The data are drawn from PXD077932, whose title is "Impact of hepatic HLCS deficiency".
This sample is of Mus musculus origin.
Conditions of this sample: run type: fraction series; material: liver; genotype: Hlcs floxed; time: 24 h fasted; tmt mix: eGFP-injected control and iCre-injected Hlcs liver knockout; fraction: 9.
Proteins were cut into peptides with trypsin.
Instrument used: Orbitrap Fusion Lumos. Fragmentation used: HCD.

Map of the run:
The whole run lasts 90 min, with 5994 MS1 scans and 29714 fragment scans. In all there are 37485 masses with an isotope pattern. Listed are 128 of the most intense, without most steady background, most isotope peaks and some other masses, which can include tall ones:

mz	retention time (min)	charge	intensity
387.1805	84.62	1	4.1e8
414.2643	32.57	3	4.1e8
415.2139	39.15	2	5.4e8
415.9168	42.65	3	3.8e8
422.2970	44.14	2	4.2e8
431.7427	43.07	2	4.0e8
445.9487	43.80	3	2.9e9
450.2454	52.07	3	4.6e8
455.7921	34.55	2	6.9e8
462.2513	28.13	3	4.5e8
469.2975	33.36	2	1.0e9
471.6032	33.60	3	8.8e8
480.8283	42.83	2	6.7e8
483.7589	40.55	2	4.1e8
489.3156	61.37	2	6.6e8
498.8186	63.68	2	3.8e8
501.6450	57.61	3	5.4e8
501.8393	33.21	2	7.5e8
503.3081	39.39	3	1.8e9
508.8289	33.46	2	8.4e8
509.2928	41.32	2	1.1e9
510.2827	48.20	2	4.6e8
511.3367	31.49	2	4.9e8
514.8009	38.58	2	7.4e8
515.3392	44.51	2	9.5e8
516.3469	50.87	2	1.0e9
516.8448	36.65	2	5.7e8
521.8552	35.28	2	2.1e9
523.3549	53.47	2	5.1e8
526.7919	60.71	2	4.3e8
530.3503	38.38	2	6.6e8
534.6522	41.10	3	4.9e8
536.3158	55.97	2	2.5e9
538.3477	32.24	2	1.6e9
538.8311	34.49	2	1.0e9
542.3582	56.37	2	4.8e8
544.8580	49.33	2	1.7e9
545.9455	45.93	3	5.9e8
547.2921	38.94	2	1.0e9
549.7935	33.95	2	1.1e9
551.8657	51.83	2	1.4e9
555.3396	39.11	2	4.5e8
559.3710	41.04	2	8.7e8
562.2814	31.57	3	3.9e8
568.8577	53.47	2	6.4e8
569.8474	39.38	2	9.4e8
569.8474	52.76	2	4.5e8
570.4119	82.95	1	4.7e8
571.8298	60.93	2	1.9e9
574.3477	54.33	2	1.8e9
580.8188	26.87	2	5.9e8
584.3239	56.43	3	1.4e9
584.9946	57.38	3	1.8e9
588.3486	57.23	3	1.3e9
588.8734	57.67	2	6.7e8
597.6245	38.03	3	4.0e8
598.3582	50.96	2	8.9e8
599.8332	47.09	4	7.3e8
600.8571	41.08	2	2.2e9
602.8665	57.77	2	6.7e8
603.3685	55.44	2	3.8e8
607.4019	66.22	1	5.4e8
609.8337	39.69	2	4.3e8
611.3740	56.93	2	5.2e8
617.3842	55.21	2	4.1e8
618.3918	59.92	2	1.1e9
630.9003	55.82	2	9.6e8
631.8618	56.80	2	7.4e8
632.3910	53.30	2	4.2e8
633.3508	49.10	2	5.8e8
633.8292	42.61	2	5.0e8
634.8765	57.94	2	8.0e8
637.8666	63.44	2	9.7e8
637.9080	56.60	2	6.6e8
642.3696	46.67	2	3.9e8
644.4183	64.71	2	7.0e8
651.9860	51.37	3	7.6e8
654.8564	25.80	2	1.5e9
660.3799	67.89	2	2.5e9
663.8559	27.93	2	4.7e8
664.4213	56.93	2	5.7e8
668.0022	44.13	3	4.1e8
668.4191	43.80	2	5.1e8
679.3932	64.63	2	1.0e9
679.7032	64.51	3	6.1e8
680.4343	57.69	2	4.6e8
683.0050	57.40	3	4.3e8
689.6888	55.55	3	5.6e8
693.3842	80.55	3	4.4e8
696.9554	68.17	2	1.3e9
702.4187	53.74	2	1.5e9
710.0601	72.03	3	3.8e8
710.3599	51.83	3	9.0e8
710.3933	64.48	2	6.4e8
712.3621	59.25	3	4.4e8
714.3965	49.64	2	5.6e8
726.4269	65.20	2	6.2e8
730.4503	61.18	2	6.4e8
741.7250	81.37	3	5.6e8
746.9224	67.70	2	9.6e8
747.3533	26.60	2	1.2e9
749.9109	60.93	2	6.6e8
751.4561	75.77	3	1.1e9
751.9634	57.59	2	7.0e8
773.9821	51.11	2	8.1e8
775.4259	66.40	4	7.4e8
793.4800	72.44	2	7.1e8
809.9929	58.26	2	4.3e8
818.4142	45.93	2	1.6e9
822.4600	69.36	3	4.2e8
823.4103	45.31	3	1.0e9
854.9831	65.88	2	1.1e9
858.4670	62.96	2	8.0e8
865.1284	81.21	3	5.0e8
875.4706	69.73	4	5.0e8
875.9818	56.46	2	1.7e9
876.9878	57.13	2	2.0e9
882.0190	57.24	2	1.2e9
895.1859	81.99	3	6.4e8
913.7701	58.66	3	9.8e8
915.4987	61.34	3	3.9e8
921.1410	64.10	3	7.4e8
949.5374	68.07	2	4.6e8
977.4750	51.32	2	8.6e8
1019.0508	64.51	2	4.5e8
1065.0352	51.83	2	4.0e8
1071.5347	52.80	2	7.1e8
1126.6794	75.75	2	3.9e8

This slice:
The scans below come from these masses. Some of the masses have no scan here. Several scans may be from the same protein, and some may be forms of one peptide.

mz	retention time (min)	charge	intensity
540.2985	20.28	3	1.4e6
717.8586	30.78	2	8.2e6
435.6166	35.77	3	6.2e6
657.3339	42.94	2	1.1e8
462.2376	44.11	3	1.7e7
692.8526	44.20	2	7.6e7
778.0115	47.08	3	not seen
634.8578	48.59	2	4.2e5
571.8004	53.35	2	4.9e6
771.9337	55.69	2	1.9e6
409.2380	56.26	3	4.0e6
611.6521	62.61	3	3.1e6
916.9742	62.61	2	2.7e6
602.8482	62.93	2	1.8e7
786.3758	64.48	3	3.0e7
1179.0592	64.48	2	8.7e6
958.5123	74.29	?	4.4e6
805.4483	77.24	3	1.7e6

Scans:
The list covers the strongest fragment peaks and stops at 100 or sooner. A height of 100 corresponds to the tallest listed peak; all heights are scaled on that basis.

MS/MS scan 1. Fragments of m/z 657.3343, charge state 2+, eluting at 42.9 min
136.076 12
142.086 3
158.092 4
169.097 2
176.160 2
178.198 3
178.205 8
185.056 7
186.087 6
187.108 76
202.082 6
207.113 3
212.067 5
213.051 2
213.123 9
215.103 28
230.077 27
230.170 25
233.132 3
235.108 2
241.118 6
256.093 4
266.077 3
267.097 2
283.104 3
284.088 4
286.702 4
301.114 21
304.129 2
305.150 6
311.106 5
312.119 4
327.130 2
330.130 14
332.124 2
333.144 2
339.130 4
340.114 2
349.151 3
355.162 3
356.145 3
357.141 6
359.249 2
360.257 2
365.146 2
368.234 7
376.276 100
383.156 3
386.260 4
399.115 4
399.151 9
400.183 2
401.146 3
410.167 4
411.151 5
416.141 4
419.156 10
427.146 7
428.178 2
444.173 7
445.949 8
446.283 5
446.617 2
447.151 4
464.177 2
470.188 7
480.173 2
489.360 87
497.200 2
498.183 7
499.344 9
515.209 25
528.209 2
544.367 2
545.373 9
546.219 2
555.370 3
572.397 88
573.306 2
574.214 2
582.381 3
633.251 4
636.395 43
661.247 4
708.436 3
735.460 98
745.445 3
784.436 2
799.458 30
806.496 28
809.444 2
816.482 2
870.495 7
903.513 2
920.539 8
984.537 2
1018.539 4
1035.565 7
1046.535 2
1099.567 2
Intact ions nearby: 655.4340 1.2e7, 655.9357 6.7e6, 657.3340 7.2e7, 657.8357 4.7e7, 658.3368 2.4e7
Matches:
#1 DVDNAYM[+15.9949]IK[+229.1629] (almost certain)
Peak annotations:
| m/z | ion |
|---|---|
| 376.276 | y1 |
| 489.360 | y2 |
| 636.395 | y3 |
| 799.458 | y4 |
| 870.495 | y5 |
| 984.537 | y6 |
| 1099.567 | y7 |
| 215.103 | b2 |
| 330.130 | b3 |
| 444.173 | b4 |
| 515.209 | b5 |
| 359.249 | y1-NH3 |
| 572.397 | y3-CH4SO |
| 735.460 | y4-CH4SO |
| 806.496 | y5-CH4SO |
| 920.539 | y6-CH4SO |
| 1035.565 | y7-CH4SO |
| 312.119 | b3-H2O |
| 427.146 | b4-NH3 |
| 497.200 | b5-H2O |
| 498.183 | b5-NH3 |
| 661.247 | b6-NH3 |
| 187.108 | a2 |
| 158.092 | int. NA-CO |
| 186.087 | int. NA |
| 202.082 | int. DN-CO |
| 207.113 | int. AY-CO |
| 230.077 | int. DN |
| 235.108 | int. AY |
| 301.114 | int. DNA |
| 311.106 | int. YM[+15.9949] |
| 349.151 | int. NAY |
| 400.183 | int. VDNA |
| 464.177 | int. DNAY |
| 136.076 | imm(Y) |
| 230.170 | intact tag |

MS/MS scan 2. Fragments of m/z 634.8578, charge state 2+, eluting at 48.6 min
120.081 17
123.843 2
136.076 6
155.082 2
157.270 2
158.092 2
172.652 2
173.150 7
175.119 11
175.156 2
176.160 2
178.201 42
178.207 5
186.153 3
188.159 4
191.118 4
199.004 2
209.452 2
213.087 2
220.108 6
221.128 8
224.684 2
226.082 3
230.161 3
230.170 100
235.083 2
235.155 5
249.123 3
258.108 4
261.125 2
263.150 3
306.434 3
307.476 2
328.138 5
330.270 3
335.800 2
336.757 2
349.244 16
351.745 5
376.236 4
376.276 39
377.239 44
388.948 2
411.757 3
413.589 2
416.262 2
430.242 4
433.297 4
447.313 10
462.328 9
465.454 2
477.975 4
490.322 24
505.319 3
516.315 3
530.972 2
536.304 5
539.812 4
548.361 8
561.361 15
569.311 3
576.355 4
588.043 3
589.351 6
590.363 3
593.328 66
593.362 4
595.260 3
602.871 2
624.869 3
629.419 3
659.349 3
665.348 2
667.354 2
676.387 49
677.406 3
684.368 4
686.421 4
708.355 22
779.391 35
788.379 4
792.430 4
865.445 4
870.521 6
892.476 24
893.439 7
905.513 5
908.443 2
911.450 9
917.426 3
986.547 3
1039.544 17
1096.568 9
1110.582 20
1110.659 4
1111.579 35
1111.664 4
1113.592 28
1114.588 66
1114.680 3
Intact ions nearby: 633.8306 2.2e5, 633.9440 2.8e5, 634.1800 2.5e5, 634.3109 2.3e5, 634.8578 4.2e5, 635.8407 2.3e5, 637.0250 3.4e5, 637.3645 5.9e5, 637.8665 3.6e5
Matches:
#1 [+229.1629]-FIADGC[+57.0215]K[+229.1629] (almost certain)
Peak annotations:
| m/z | ion |
|---|---|
| 376.276 | y1 |
| 536.304 | y2 |
| 593.328 | y3 |
| 708.355 | y4 |
| 779.391 | y5 |
| 892.476 | y6 |
| 377.239 | b1 |
| 490.322 | b2 |
| 561.361 | b3 |
| 676.387 | b4 |
| 893.439 | b6 |
| 349.244 | a1 |
| 462.328 | a2 |
| 865.445 | a6 |
| 120.081 | imm(F) |
| 230.170 | intact tag |

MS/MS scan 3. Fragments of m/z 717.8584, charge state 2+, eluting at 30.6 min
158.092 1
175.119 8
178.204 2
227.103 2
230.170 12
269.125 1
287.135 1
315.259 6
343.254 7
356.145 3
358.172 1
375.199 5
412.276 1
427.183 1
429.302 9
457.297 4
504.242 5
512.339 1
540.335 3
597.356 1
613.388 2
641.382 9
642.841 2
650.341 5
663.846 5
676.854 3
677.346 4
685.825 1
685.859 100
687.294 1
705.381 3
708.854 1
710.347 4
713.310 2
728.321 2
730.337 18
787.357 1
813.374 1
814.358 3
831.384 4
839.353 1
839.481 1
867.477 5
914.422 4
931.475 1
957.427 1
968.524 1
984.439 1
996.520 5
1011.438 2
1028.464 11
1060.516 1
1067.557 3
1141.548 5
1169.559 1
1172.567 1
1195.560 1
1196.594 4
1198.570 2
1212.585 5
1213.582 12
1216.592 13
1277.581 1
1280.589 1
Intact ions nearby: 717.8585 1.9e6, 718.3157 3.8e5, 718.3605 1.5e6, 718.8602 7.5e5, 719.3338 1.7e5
Matches:
#1 [+229.1629]-LNM[+15.9949]TPEEAER (almost certain)
Peak annotations:
| m/z | ion |
|---|---|
| 175.119 | y1 |
| 375.199 | y3 |
| 504.242 | y4 |
| 730.337 | y6 |
| 831.384 | y7 |
| 343.254 | b1 |
| 457.297 | b2 |
| 705.381 | b4 |
| 931.475 | b6 |
| 1060.516 | b7 |
| 158.092 | y1-NH3 |
| 287.135 | y2-NH3 |
| 358.172 | y3-NH3 |
| 713.310 | y6-NH3 |
| 813.374 | y7-H2O |
| 814.358 | y7-NH3 |
| 914.422 | y8-CH4SO |
| 1028.464 | y9-CH4SO |
| 540.335 | b3-CH4SO |
| 641.382 | b4-CH4SO |
| 867.477 | b6-CH4SO |
| 996.520 | b7-CH4SO |
| 1067.557 | b8-CH4SO |
| 1196.594 | b9-CH4SO |
| 315.259 | a1 |
| 429.302 | a2 |
| 685.859 | p-CH4SO^2 |
| 708.854 | p-H2O^2 |
| 356.145 | int. PEE |
| 427.183 | int. PEEA |
| 230.170 | intact tag |

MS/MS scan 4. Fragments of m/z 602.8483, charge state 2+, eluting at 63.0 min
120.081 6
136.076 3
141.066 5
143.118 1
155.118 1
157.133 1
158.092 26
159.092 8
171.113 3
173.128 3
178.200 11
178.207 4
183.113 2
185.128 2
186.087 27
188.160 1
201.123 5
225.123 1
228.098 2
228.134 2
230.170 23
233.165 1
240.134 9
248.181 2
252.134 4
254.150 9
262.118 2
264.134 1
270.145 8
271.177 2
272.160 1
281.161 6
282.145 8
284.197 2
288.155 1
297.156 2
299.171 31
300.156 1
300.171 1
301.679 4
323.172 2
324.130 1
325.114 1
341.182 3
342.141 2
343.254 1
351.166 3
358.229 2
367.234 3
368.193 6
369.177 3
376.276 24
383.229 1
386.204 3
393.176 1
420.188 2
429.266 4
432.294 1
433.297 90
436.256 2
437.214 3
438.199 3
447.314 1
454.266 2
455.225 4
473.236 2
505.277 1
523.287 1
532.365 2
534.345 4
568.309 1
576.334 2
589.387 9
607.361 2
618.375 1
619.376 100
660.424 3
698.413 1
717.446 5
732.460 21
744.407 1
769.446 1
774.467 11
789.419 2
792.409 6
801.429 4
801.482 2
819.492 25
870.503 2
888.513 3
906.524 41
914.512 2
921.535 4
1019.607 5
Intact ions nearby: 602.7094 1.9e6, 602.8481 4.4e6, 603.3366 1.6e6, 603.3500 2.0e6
Matches:
#1 NALSSLWGK[+229.1629] (almost certain)
Peak annotations:
| m/z | ion |
|---|---|
| 376.276 | y1 |
| 433.297 | y2 |
| 619.376 | y3 |
| 732.460 | y4 |
| 819.492 | y5 |
| 906.524 | y6 |
| 1019.607 | y7 |
| 186.087 | b2 |
| 299.171 | b3 |
| 386.204 | b4 |
| 473.236 | b5 |
| 801.482 | y5-H2O |
| 888.513 | y6-H2O |
| 281.161 | b3-H2O |
| 282.145 | b3-NH3 |
| 368.193 | b4-H2O |
| 369.177 | b4-NH3 |
| 455.225 | b5-H2O |
| 568.309 | b6-H2O |
| 158.092 | a2 |
| 271.177 | a3 |
| 157.133 | int. AL-CO |
| 173.128 | int. LS-CO |
| 183.113 | int. LS-H2O |
| 185.128 | int. AL |
| 201.123 | int. LS |
| 254.150 | int. ALS-H2O |
| 270.145 | int. LSS-H2O |
| 272.160 | int. ALS |
| 288.155 | int. LSS |
| 300.171 | int. LW |
| 159.092 | imm(W) |
| 230.170 | intact tag |

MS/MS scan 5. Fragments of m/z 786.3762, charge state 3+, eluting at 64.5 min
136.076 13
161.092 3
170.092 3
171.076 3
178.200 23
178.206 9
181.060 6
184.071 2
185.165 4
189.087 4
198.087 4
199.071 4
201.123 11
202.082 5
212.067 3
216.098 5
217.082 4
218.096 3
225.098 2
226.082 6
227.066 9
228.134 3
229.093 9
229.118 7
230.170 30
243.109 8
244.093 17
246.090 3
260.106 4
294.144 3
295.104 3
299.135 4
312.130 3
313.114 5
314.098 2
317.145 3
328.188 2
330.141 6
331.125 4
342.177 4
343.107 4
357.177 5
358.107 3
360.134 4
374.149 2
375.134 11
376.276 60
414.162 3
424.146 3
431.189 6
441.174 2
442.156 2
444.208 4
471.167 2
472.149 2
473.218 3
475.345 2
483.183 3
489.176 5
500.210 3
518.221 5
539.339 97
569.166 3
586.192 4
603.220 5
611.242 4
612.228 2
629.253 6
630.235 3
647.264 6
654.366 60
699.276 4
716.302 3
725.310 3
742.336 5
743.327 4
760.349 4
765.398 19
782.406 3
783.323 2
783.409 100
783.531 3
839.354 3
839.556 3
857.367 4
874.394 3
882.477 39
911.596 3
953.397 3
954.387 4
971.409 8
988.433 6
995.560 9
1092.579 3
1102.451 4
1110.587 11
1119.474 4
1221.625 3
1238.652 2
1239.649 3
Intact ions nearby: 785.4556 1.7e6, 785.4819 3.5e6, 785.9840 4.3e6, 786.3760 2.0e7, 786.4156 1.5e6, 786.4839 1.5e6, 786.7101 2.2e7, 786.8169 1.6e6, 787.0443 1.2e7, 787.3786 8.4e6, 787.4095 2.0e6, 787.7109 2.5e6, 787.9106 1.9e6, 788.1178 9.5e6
Matches:
#1 TSQNSELNNMQDLVEDYK[+229.1629] (almost certain)
Peak annotations:
| m/z | ion |
|---|---|
| 376.276 | y1 |
| 539.339 | y2 |
| 654.366 | y3 |
| 783.409 | y4 |
| 882.477 | y5 |
| 995.560 | y6 |
| 1110.587 | y7 |
| 1238.652 | y8 |
| 189.087 | b2 |
| 317.145 | b3 |
| 431.189 | b4 |
| 518.221 | b5 |
| 647.264 | b6 |
| 760.349 | b7 |
| 874.394 | b8 |
| 988.433 | b9 |
| 1119.474 | b10 |
| 765.398 | y4-H2O |
| 1092.579 | y7-H2O |
| 1221.625 | y8-NH3 |
| 171.076 | b2-H2O |
| 299.135 | b3-H2O |
| 414.162 | b4-NH3 |
| 500.210 | b5-H2O |
| 629.253 | b6-H2O |
| 630.235 | b6-NH3 |
| 742.336 | b7-H2O |
| 743.327 | b7-NH3 |
| 857.367 | b8-NH3 |
| 971.409 | b9-NH3 |
| 1102.451 | b10-NH3 |
| 161.092 | a2 |
| 184.071 | int. NS-H2O |
| 198.087 | int. SQ-H2O |
| 199.071 | int. SE-H2O |
| 201.123 | int. DL-CO |
| 202.082 | int. NS |
| 216.098 | int. SQ |
| 217.082 | int. SE |
| 218.096 | int. NM-CO |
| 228.134 | int. LN |
| 229.093 | int. NN |
| 229.118 | int. DL |
| 243.109 | int. QN |
| 244.093 | int. QD |
| 246.090 | int. NM |
| 260.106 | int. MQ |
| 312.130 | int. SQN-H2O |
| 313.114 | int. NSE-H2O |
| 328.188 | int. DLV |
| 330.141 | int. SQN |
| 331.125 | int. NSE |
| 342.177 | int. LNN |
| 357.177 | int. ELN |
| 360.134 | int. NNM |
| 374.149 | int. NMQ |
| 375.134 | int. MQD |
| 444.208 | int. NSEL |
| 473.218 | int. LNNM |
| 489.176 | int. NMQD |
| 136.076 | imm(Y) |
| 230.170 | intact tag |
| 1239.649 | y8 13C |

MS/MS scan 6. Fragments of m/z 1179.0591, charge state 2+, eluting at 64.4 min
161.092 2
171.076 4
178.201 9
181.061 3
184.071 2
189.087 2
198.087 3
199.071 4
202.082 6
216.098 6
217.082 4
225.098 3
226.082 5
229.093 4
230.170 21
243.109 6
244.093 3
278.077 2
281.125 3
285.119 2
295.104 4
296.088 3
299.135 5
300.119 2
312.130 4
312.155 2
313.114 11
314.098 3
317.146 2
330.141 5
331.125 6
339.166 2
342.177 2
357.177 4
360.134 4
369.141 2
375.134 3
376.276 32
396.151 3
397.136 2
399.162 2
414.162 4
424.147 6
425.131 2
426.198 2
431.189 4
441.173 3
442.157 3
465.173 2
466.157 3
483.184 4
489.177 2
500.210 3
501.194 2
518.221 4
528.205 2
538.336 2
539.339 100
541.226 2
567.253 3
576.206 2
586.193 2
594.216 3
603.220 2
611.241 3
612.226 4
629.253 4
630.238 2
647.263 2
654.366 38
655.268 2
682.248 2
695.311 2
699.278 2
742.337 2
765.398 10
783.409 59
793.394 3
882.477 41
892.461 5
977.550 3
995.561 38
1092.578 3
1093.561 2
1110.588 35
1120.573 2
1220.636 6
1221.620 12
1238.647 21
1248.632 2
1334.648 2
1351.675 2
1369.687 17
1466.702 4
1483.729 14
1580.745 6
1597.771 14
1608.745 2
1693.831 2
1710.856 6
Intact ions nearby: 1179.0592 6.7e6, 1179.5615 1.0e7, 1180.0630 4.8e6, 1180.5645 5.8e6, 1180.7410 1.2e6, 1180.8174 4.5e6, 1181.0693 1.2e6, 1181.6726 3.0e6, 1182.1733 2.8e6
The same neutral mass as scan 5, at another charge and at about the same time. The peaks in common include scan 5's y1, y2, y3, y4, y5, y6, y7 and y8.
Matches:
#1 TSQNSELNNMQDLVEDYK[+229.1629] (almost certain)
Peak annotations:
| m/z | ion |
|---|---|
| 376.276 | y1 |
| 539.339 | y2 |
| 654.366 | y3 |
| 783.409 | y4 |
| 882.477 | y5 |
| 995.561 | y6 |
| 1110.588 | y7 |
| 1238.647 | y8 |
| 1369.687 | y9 |
| 1483.729 | y10 |
| 1597.771 | y11 |
| 1710.856 | y12 |
| 189.087 | b2 |
| 317.146 | b3 |
| 431.189 | b4 |
| 518.221 | b5 |
| 647.263 | b6 |
| 765.398 | y4-H2O |
| 977.550 | y6-H2O |
| 1092.578 | y7-H2O |
| 1093.561 | y7-NH3 |
| 1220.636 | y8-H2O |
| 1221.620 | y8-NH3 |
| 1351.675 | y9-H2O |
| 1466.702 | y10-NH3 |
| 1580.745 | y11-NH3 |
| 1693.831 | y12-NH3 |
| 171.076 | b2-H2O |
| 299.135 | b3-H2O |
| 300.119 | b3-NH3 |
| 414.162 | b4-NH3 |
| 500.210 | b5-H2O |
| 501.194 | b5-NH3 |
| 629.253 | b6-H2O |
| 630.238 | b6-NH3 |
| 742.337 | b7-H2O |
| 161.092 | a2 |
| 184.071 | int. NS-H2O |
| 198.087 | int. SQ-H2O |
| 199.071 | int. SE-H2O |
| 202.082 | int. NS |
| 216.098 | int. SQ |
| 217.082 | int. SE |
| 229.093 | int. NN |
| 243.109 | int. QN |
| 244.093 | int. QD |
| 312.130 | int. SQN-H2O |
| 313.114 | int. NSE-H2O |
| 330.141 | int. SQN |
| 331.125 | int. NSE |
| 339.166 | int. ELN-H2O |
| 342.177 | int. LNN |
| 357.177 | int. ELN |
| 360.134 | int. NNM |
| 375.134 | int. MQD |
| 489.177 | int. NMQD |
| 230.170 | intact tag |

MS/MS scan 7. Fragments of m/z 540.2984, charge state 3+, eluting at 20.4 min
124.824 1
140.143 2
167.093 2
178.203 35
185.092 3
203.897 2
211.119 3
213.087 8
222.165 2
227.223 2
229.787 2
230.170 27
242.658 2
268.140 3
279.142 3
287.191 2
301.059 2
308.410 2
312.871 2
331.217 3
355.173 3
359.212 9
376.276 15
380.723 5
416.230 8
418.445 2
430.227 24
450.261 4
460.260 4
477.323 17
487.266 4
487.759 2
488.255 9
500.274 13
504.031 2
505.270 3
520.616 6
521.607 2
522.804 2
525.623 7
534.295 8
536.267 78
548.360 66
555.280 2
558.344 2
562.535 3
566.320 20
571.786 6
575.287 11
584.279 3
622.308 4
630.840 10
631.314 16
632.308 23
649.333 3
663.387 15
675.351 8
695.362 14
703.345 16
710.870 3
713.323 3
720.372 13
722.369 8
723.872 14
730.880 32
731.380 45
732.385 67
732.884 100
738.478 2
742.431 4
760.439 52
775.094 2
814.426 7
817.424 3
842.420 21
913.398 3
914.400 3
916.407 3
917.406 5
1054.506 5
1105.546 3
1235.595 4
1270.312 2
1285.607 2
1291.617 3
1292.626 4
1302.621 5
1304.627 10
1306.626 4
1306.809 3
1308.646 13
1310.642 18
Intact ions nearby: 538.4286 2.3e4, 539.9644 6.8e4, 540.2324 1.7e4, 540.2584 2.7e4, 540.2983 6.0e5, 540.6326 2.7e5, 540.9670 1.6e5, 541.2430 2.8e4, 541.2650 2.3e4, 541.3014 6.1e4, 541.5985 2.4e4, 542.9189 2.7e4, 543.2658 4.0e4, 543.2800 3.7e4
Matches:
#1 [+229.1629]-EESGARPDATK[+229.1629] (almost certain)
Peak annotations:
| m/z | ion |
|---|---|
| 376.276 | y1 |
| 477.323 | y2 |
| 548.360 | y3 |
| 663.387 | y4 |
| 760.439 | y5 |
| 380.723 | y5^2 |
| 522.804 | y8^2 |
| 566.320 | y9^2 |
| 630.840 | y10^2 |
| 359.212 | b1 |
| 488.255 | b2 |
| 575.287 | b3 |
| 632.308 | b4 |
| 703.345 | b5 |
| 430.227 | b6^2 |
| 536.267 | b8^2 |
| 571.786 | b9^2 |
| 622.308 | b10^2 |
| 742.431 | y5-H2O |
| 450.261 | y6-NH3^2 |
| 842.420 | b6-NH3 |
| 1054.506 | b8-NH3 |
| 331.217 | a1 |
| 460.260 | a2 |
| 675.351 | a5 |
| 534.295 | p-H2O^3 |
| 185.092 | int. PD-CO |
| 213.087 | int. PD |
| 230.170 | intact tag |

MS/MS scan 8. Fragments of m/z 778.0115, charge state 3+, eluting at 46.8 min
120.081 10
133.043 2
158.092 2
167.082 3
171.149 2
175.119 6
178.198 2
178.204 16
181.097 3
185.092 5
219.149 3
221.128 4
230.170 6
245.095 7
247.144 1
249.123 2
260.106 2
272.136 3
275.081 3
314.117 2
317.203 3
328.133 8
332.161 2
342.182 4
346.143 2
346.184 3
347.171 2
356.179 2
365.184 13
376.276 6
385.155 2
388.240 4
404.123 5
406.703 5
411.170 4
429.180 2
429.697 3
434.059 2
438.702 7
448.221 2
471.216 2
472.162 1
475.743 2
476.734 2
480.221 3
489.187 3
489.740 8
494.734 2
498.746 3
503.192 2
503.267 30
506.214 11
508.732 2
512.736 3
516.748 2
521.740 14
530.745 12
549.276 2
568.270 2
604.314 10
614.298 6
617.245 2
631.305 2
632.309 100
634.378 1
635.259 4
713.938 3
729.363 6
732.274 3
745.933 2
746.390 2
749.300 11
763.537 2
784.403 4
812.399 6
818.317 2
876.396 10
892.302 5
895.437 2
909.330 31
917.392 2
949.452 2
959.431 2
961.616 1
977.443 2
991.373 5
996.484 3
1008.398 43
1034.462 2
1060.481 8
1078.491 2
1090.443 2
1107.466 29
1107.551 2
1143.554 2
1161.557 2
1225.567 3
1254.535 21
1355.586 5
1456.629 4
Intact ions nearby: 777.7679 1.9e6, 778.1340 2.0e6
Matches:
#1 [+229.1629]-SADEPM[+15.9949]TTFVVC[+57.0215]NEC[+57.0215]GNR (almost certain)
Peak annotations:
| m/z | ion |
|---|---|
| 175.119 | y1 |
| 346.184 | y3 |
| 506.214 | y4 |
| 635.259 | y5 |
| 749.300 | y6 |
| 909.330 | y7 |
| 1008.398 | y8 |
| 1107.466 | y9 |
| 1254.535 | y10 |
| 1355.586 | y11 |
| 1456.629 | y12 |
| 317.203 | b1 |
| 388.240 | b2 |
| 503.267 | b3 |
| 632.309 | b4 |
| 729.363 | b5 |
| 876.396 | b6 |
| 977.443 | b7 |
| 1078.491 | b8 |
| 1225.567 | b9 |
| 158.092 | y1-NH3 |
| 272.136 | y2-NH3 |
| 489.187 | y4-NH3 |
| 245.095 | y4-NH3^2 |
| 617.245 | y5-H2O |
| 732.274 | y6-NH3 |
| 892.302 | y7-NH3 |
| 991.373 | y8-NH3 |
| 1090.443 | y9-NH3 |
| 614.298 | b4-H2O |
| 812.399 | b6-CH4SO |
| 959.431 | b7-H2O |
| 1060.481 | b8-H2O |
| 1161.557 | b9-CH4SO |
| 604.314 | a4 |
| 949.452 | a7 |
| 219.149 | int. FV-CO |
| 221.128 | int. TF-CO |
| 247.144 | int. FV |
| 249.123 | int. TF |
| 260.106 | int. VC[+57.0215] |
| 275.081 | int. C[+57.0215]N |
| 328.133 | int. PM[+15.9949]T-H2O |
| 346.143 | int. PM[+15.9949]T |
| 404.123 | int. C[+57.0215]NE |
| 503.192 | int. VC[+57.0215]NE |
| 120.081 | imm(F) |
| 133.043 | imm(C(cam)) |
| 230.170 | intact tag |

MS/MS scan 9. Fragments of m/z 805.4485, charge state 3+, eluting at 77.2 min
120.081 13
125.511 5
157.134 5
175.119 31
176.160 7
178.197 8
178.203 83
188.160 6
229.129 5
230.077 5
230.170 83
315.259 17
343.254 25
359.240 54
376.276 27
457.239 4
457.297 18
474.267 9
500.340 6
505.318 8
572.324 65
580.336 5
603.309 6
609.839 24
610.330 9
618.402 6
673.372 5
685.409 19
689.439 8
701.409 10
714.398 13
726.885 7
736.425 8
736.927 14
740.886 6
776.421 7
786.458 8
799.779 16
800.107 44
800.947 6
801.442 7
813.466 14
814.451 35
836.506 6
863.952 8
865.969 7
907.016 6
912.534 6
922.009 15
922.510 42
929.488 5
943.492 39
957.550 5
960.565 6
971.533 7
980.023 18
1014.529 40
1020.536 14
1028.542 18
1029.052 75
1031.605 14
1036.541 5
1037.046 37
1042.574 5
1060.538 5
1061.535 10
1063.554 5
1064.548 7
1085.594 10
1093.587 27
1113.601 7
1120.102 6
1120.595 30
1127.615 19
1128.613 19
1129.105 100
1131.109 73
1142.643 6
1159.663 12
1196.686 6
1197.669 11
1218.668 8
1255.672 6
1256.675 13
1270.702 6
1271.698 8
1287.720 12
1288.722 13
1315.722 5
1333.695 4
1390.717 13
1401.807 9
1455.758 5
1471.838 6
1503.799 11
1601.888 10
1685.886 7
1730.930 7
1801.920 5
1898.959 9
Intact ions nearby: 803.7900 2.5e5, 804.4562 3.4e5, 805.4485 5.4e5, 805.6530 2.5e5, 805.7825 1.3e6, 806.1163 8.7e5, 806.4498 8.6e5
Matches:
#1 [+229.1629]-LNDLEEALQQAK[+229.1629]EDLAR (almost certain)
Peak annotations:
| m/z | ion |
|---|---|
| 175.119 | y1 |
| 359.240 | y3 |
| 474.267 | y4 |
| 603.309 | y5 |
| 960.565 | y6 |
| 1031.605 | y7 |
| 1159.663 | y8 |
| 580.336 | y8^2 |
| 1287.720 | y9 |
| 1471.838 | y11 |
| 736.425 | y11^2 |
| 800.947 | y12^2 |
| 922.009 | y14^2 |
| 1036.541 | y16^2 |
| 343.254 | b1 |
| 457.297 | b2 |
| 572.324 | b3 |
| 685.409 | b4 |
| 814.451 | b5 |
| 943.492 | b6 |
| 1014.529 | b7 |
| 1127.615 | b8 |
| 1255.672 | b9 |
| 1028.542 | b14^2 |
| 229.129 | y2-NH3 |
| 457.239 | y4-NH3 |
| 1142.643 | y8-NH3 |
| 1270.702 | y9-NH3 |
| 315.259 | a1 |
| 786.458 | a5 |
| 799.779 | p-NH3^3 |
| 673.372 | int. AK[+229.1629]ED |
| 230.170 | intact tag |
| 736.927 | y11^2 13C |
| 800.107 | p-NH3^3 13C |
| 801.442 | y12^2 13C |
| 1128.613 | b8 13C |
| 1271.698 | y9-NH3 13C |
| 1288.722 | y9 13C |

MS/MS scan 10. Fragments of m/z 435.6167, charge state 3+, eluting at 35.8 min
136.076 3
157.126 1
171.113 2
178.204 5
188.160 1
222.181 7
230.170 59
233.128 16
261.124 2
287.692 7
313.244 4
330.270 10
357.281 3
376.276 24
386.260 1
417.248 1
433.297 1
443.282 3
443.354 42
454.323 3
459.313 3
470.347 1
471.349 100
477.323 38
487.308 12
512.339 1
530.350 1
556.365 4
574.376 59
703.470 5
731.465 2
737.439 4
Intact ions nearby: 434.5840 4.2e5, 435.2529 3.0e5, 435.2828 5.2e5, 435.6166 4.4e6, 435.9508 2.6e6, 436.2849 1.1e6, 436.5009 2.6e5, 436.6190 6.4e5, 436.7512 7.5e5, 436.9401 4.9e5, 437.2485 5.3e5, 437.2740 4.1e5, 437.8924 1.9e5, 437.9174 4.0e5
Matches:
#1 K[+229.1629]IPYPTK[+229.1629] (about even)
#2 [+229.1629]-KIPYPTK[+229.1629] (less likely)
The fragments leave the site open.
Peak annotations (best match):
| m/z | ion |
|---|---|
| 376.276 | y1 |
| 477.323 | y2 |
| 574.376 | y3 |
| 287.692 | y3^2 |
| 737.439 | y4 |
| 471.349 | b2 |
| 731.465 | b4 |
| 459.313 | y2-H2O |
| 556.365 | y3-H2O |
| 454.323 | b2-NH3 |
| 330.270 | a1 |
| 443.354 | a2 |
| 703.470 | a4 |
| 233.128 | int. PY-CO |
| 261.124 | int. PY |
| 136.076 | imm(Y) |
| 230.170 | intact tag |

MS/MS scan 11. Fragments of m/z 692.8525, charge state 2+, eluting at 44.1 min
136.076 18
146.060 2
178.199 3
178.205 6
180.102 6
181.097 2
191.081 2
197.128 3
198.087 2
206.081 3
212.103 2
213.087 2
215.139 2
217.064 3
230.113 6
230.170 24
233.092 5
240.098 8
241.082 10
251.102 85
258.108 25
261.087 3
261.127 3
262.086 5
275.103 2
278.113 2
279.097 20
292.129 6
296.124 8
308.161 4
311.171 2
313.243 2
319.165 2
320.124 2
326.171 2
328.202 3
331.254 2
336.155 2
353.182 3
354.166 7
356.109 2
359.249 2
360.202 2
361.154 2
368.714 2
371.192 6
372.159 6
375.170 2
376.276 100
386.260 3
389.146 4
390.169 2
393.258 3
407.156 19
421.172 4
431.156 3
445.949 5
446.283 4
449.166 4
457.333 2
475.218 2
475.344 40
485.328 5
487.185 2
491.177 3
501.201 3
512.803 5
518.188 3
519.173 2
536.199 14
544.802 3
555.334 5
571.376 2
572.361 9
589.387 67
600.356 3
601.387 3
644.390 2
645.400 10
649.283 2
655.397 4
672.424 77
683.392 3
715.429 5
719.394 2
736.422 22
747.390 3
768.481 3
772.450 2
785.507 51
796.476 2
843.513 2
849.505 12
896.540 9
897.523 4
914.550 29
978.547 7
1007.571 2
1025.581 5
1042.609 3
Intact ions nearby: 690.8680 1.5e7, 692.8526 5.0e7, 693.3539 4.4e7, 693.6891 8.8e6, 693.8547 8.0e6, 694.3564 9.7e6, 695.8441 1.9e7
Matches:
#1 DYQELM[+15.9949]NVK[+229.1629] (almost certain)
Peak annotations:
| m/z | ion |
|---|---|
| 376.276 | y1 |
| 475.344 | y2 |
| 589.387 | y3 |
| 736.422 | y4 |
| 368.714 | y4^2 |
| 849.505 | y5 |
| 978.547 | y6 |
| 279.097 | b2 |
| 407.156 | b3 |
| 536.199 | b4 |
| 649.283 | b5 |
| 359.249 | y1-NH3 |
| 457.333 | y2-H2O |
| 571.376 | y3-H2O |
| 572.361 | y3-NH3 |
| 672.424 | y4-CH4SO |
| 719.394 | y4-NH3 |
| 360.202 | y4-NH3^2 |
| 785.507 | y5-CH4SO |
| 914.550 | y6-CH4SO |
| 1042.609 | y7-CH4SO |
| 544.802 | y7-H2O^2 |
| 261.087 | b2-H2O |
| 389.146 | b3-H2O |
| 518.188 | b4-H2O |
| 519.173 | b4-NH3 |
| 251.102 | a2 |
| 230.113 | int. QE-CO |
| 240.098 | int. QE-H2O |
| 258.108 | int. QE |
| 261.127 | int. LM[+15.9949] |
| 262.086 | int. M[+15.9949]N |
| 292.129 | int. YQ |
| 353.182 | int. QEL-H2O |
| 361.154 | int. M[+15.9949]NV |
| 371.192 | int. QEL |
| 372.159 | int. ELM[+15.9949]-H2O |
| 375.170 | int. LM[+15.9949]N |
| 390.169 | int. ELM[+15.9949] |
| 421.172 | int. YQE |
| 136.076 | imm(Y) |
| 230.170 | intact tag |

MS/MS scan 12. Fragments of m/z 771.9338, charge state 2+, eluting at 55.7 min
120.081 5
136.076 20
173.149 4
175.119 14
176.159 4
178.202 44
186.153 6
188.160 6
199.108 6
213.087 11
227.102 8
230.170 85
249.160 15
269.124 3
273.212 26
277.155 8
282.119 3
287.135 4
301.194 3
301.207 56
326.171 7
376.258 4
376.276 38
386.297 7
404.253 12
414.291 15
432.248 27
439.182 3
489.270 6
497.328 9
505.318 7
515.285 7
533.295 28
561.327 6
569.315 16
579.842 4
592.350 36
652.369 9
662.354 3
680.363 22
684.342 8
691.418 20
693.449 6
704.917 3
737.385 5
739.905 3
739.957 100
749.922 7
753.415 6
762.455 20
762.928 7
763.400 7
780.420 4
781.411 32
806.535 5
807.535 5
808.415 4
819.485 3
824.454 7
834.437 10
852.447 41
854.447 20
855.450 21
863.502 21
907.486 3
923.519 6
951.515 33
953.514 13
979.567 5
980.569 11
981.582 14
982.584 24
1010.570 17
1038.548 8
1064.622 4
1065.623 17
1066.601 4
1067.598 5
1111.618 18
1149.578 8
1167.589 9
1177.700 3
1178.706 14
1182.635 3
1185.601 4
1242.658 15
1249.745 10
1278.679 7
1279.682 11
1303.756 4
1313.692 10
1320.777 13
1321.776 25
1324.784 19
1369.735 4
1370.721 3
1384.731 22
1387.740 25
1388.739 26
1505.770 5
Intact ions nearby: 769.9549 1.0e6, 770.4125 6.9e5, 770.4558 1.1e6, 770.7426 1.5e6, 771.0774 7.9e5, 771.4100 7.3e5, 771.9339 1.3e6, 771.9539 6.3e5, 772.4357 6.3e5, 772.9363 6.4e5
Matches:
#1 [+229.1629]-AMTFTAVSEK[+229.1629] (almost certain)
Peak annotations:
| m/z | ion |
|---|---|
| 376.276 | y1 |
| 505.318 | y2 |
| 592.350 | y3 |
| 691.418 | y4 |
| 762.455 | y5 |
| 863.502 | y6 |
| 1010.570 | y7 |
| 1111.618 | y8 |
| 1242.658 | y9 |
| 301.207 | b1 |
| 432.248 | b2 |
| 533.295 | b3 |
| 680.363 | b4 |
| 781.411 | b5 |
| 852.447 | b6 |
| 951.515 | b7 |
| 1038.548 | b8 |
| 1167.589 | b9 |
| 515.285 | b3-H2O |
| 662.354 | b4-H2O |
| 763.400 | b5-H2O |
| 834.437 | b6-H2O |
| 1149.578 | b9-H2O |
| 273.212 | a1 |
| 404.253 | a2 |
| 652.369 | a4 |
| 753.415 | a5 |
| 824.454 | a6 |
| 923.519 | a7 |
| 762.928 | p-H2O^2 |
| 120.081 | imm(F) |
| 230.170 | intact tag |

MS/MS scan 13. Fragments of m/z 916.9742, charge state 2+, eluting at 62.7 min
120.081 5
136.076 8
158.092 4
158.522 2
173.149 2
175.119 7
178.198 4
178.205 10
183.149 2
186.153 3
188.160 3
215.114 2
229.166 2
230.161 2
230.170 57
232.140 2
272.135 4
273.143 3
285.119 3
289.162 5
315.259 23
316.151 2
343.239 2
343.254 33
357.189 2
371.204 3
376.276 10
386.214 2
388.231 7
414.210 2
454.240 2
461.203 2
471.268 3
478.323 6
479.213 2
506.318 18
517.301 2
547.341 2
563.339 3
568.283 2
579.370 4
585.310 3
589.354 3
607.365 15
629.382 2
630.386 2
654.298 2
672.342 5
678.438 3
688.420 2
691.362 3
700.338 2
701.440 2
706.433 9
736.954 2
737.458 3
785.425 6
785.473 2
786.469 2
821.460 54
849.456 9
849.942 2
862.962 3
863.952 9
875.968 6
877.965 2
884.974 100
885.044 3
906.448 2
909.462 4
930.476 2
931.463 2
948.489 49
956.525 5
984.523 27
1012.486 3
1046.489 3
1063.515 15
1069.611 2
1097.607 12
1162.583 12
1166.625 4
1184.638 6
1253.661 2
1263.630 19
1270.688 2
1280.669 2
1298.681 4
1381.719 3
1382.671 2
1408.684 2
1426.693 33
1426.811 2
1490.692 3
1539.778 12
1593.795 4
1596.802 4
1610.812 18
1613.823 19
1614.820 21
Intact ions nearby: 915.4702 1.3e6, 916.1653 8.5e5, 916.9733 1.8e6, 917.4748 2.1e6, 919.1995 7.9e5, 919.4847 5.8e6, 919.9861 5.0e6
Matches:
#1 [+229.1629]-LYTVDYLSNM[+15.9949]VGGR (almost certain)
Peak annotations:
| m/z | ion |
|---|---|
| 175.119 | y1 |
| 232.140 | y2 |
| 289.162 | y3 |
| 388.231 | y4 |
| 1012.486 | y9 |
| 1490.692 | y13 |
| 343.254 | b1 |
| 506.318 | b2 |
| 607.365 | b3 |
| 706.433 | b4 |
| 821.460 | b5 |
| 984.523 | b6 |
| 1097.607 | b7 |
| 1184.638 | b8 |
| 1298.681 | b9 |
| 158.092 | y1-NH3 |
| 215.114 | y2-NH3 |
| 272.135 | y3-NH3 |
| 371.204 | y4-NH3 |
| 471.268 | y5-CH4SO |
| 585.310 | y6-CH4SO |
| 672.342 | y7-CH4SO |
| 785.425 | y8-CH4SO |
| 948.489 | y9-CH4SO |
| 1063.515 | y10-CH4SO |
| 1162.583 | y11-CH4SO |
| 1263.630 | y12-CH4SO |
| 1426.693 | y13-CH4SO |
| 589.354 | b3-H2O |
| 688.420 | b4-H2O |
| 1166.625 | b8-H2O |
| 1280.669 | b9-H2O |
| 1381.719 | b10-CH4SO |
| 315.259 | a1 |
| 478.323 | a2 |
| 579.370 | a3 |
| 678.438 | a4 |
| 956.525 | a6 |
| 1069.611 | a7 |
| 1270.688 | a9 |
| 884.974 | p-CH4SO^2 |
| 316.151 | int. TVD |
| 479.213 | int. YTVD |
| 136.076 | imm(Y) |
| 230.170 | intact tag |

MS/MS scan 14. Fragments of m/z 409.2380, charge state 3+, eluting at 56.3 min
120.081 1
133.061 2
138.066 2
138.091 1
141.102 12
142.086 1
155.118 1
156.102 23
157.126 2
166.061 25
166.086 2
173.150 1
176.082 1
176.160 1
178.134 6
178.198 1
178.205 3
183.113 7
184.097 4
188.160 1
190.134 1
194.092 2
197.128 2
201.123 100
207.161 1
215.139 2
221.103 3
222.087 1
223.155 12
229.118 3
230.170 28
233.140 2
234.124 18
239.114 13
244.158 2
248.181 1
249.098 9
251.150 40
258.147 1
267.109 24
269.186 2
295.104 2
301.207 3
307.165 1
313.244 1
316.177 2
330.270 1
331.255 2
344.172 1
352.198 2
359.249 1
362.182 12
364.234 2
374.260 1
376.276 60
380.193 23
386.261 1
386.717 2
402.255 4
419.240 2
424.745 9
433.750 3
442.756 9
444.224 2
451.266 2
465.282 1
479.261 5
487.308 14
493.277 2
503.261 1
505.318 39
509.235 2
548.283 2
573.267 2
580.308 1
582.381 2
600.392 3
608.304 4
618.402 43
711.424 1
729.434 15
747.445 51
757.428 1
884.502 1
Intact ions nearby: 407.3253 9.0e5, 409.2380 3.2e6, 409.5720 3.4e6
Matches:
#1 DIIHELEK[+229.1629] (almost certain)
Peak annotations:
| m/z | ion |
|---|---|
| 376.276 | y1 |
| 505.318 | y2 |
| 618.402 | y3 |
| 747.445 | y4 |
| 884.502 | y5 |
| 442.756 | y5^2 |
| 229.118 | b2 |
| 479.261 | b4 |
| 608.304 | b5 |
| 359.249 | y1-NH3 |
| 487.308 | y2-H2O |
| 244.158 | y2-H2O^2 |
| 600.392 | y3-H2O |
| 729.434 | y4-H2O |
| 433.750 | y5-H2O^2 |
| 201.123 | a2 |
| 451.266 | a4 |
| 580.308 | a5 |
| 223.155 | int. IH-CO |
| 239.114 | int. HE-CO |
| 249.098 | int. HE-H2O |
| 251.150 | int. IH |
| 267.109 | int. HE |
| 362.182 | int. IHE-H2O |
| 364.234 | int. IIH |
| 380.193 | int. IHE |
| 493.277 | int. IIHE |
| 509.235 | int. HELE |
| 230.170 | intact tag |

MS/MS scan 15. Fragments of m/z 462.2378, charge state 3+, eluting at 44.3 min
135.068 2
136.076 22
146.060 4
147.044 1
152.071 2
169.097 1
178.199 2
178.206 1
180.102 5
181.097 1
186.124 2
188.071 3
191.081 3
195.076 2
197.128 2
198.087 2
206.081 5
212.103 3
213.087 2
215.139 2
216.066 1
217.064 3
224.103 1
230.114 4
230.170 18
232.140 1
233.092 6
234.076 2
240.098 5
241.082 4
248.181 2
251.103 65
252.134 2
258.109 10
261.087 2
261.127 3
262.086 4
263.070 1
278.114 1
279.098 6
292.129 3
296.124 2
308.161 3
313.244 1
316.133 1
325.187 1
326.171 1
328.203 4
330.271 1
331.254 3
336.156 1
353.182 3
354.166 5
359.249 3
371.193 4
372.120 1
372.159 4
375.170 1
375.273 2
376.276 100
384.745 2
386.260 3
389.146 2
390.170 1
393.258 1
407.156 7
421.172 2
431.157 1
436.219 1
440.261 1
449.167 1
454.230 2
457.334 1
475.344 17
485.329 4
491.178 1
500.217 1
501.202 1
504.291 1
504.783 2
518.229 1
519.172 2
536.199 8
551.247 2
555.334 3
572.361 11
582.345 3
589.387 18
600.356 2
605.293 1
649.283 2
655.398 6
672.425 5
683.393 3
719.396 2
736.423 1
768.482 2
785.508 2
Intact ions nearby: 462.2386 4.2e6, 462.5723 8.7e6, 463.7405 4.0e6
The same neutral mass as scan 11, at another charge and at about the same time. Shared peaks include that scan's b2, b3, b4, b5, y1, y2, y3 and y4.
Matches:
#1 DYQELM[+15.9949]NVK[+229.1629] (almost certain)
Peak annotations:
| m/z | ion |
|---|---|
| 376.276 | y1 |
| 475.344 | y2 |
| 589.387 | y3 |
| 736.423 | y4 |
| 279.098 | b2 |
| 407.156 | b3 |
| 536.199 | b4 |
| 649.283 | b5 |
| 359.249 | y1-NH3 |
| 457.334 | y2-H2O |
| 572.361 | y3-NH3 |
| 672.425 | y4-CH4SO |
| 719.396 | y4-NH3 |
| 785.508 | y5-CH4SO |
| 261.087 | b2-H2O |
| 389.146 | b3-H2O |
| 519.172 | b4-NH3 |
| 251.103 | a2 |
| 230.114 | int. QE-CO |
| 240.098 | int. QE-H2O |
| 258.109 | int. QE |
| 261.127 | int. LM[+15.9949] |
| 262.086 | int. M[+15.9949]N |
| 292.129 | int. YQ |
| 353.182 | int. QEL-H2O |
| 371.193 | int. QEL |
| 372.159 | int. ELM[+15.9949]-H2O |
| 375.170 | int. LM[+15.9949]N |
| 390.170 | int. ELM[+15.9949] |
| 421.172 | int. YQE |
| 518.229 | int. QELM[+15.9949] |
| 136.076 | imm(Y) |
| 230.170 | intact tag |

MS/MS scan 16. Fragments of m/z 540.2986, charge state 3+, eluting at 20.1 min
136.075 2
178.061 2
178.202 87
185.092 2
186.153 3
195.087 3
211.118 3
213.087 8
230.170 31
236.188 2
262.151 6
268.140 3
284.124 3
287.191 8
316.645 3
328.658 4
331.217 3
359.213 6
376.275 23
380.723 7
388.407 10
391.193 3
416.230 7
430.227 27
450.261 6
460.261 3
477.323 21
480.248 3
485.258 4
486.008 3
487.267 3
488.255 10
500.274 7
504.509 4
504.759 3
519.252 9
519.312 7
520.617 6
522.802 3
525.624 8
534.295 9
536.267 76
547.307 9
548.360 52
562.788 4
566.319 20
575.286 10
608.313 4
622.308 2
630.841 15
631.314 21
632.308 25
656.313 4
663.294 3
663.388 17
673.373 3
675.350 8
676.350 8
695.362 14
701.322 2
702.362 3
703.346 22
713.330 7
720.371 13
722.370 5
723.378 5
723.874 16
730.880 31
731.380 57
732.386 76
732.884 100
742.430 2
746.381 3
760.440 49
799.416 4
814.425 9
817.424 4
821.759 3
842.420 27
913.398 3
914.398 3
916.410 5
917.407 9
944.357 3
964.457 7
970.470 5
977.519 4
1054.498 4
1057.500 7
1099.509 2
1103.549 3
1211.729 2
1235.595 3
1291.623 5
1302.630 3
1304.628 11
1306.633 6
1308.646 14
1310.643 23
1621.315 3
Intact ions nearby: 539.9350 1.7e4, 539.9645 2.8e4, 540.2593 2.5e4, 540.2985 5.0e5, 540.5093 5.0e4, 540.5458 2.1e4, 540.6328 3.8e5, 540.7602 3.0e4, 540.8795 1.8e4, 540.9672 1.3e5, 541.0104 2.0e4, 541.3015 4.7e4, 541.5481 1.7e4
Same precursor as scan 7 and at about the same time. Recurring here: scan 7's y2, y3, y4, y5, y5^2, y8^2, y9^2 and y10^2.
Matches:
#1 [+229.1629]-EESGARPDATK[+229.1629] (almost certain)
Peak annotations:
| m/z | ion |
|---|---|
| 376.275 | y1 |
| 477.323 | y2 |
| 548.360 | y3 |
| 663.388 | y4 |
| 760.440 | y5 |
| 380.723 | y5^2 |
| 522.802 | y8^2 |
| 566.319 | y9^2 |
| 630.841 | y10^2 |
| 359.213 | b1 |
| 488.255 | b2 |
| 575.286 | b3 |
| 632.308 | b4 |
| 703.346 | b5 |
| 430.227 | b6^2 |
| 536.267 | b8^2 |
| 622.308 | b10^2 |
| 742.430 | y5-H2O |
| 450.261 | y6-NH3^2 |
| 842.420 | b6-NH3 |
| 1054.498 | b8-NH3 |
| 331.217 | a1 |
| 460.261 | a2 |
| 675.350 | a5 |
| 534.295 | p-H2O^3 |
| 284.124 | int. PDA |
| 230.170 | intact tag |
Probable co-eluting peptide: [+229.1629]-GPYESGSGHSSGLGHQESR, charge 4, m/z 540.26; its peaks: y2 262.151, y3 391.193, y4 519.252, b3 547.307, y5 656.313, b4 676.350, y6 713.330, b8 964.457, y9 970.470, y10 1057.500

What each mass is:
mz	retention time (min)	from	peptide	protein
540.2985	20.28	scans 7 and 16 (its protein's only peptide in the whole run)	[+229.1629]-EESGARPDATK[+229.1629]	Itgal (rests on one peptide)
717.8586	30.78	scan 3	[+229.1629]-LNM[+15.9949]TPEEAER	Eif3e
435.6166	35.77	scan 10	K[+229.1629]IPYPTK[+229.1629] (site uncertain)	Tecr
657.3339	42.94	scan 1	DVDNAYM[+15.9949]IK[+229.1629]	KRT2 of Homo sapiens (or a close relative), a contaminant
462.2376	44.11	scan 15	DYQELM[+15.9949]NVK[+229.1629]	KRT2 of Homo sapiens (or a close relative), a contaminant
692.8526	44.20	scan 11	DYQELM[+15.9949]NVK[+229.1629]	KRT2 of Homo sapiens (or a close relative), a contaminant
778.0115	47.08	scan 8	[+229.1629]-SADEPM[+15.9949]TTFVVC[+57.0215]NEC[+57.0215]GNR	Tcea1
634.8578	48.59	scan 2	[+229.1629]-FIADGC[+57.0215]K[+229.1629]	Baiap2l1
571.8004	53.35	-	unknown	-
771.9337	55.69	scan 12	[+229.1629]-AMTFTAVSEK[+229.1629]	Blmh
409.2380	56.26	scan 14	DIIHELEK[+229.1629]	Baiap2l1
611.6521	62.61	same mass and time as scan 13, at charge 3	[+229.1629]-LYTVDYLSNM[+15.9949]VGGR	Blmh
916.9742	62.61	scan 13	[+229.1629]-LYTVDYLSNM[+15.9949]VGGR	Blmh
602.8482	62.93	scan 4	NALSSLWGK[+229.1629]	Eif3e
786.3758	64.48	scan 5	TSQNSELNNMQDLVEDYK[+229.1629]	KRT2 of Homo sapiens (or a close relative), a contaminant
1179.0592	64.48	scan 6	TSQNSELNNMQDLVEDYK[+229.1629]	KRT2 of Homo sapiens (or a close relative), a contaminant
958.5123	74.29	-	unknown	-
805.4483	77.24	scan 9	[+229.1629]-LNDLEEALQQAK[+229.1629]EDLAR	KRT2 of Homo sapiens (or a close relative), a contaminant

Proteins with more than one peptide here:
- Scans 1, 5, 6, 9, 11 and 15: 4 peptides of Keratin, type II cytoskeletal 2 epidermal (KRT2, P35908, Homo sapiens), a common contaminant. These scans cover residues 248-265, 288-296, 442-458 and 462-470 of its 639 residues.
- Scans 2 and 14: 2 peptides of BAR/IMD domain-containing adapter protein 2-like 1 (Baiap2l1, Q9DBJ3). These scans cover residues 99-106 and 177-183 of its 514 residues.
- Scans 3 and 4: 2 peptides of Eukaryotic translation initiation factor 3 subunit E (Eif3e, P60229). These scans cover residues 164-172 and 360-369 of its 445 residues.
- Scans 12 and 13: 2 peptides of Bleomycin hydrolase (Blmh, Q8R016). These scans cover residues 283-296 and 373-382 of its 455 residues.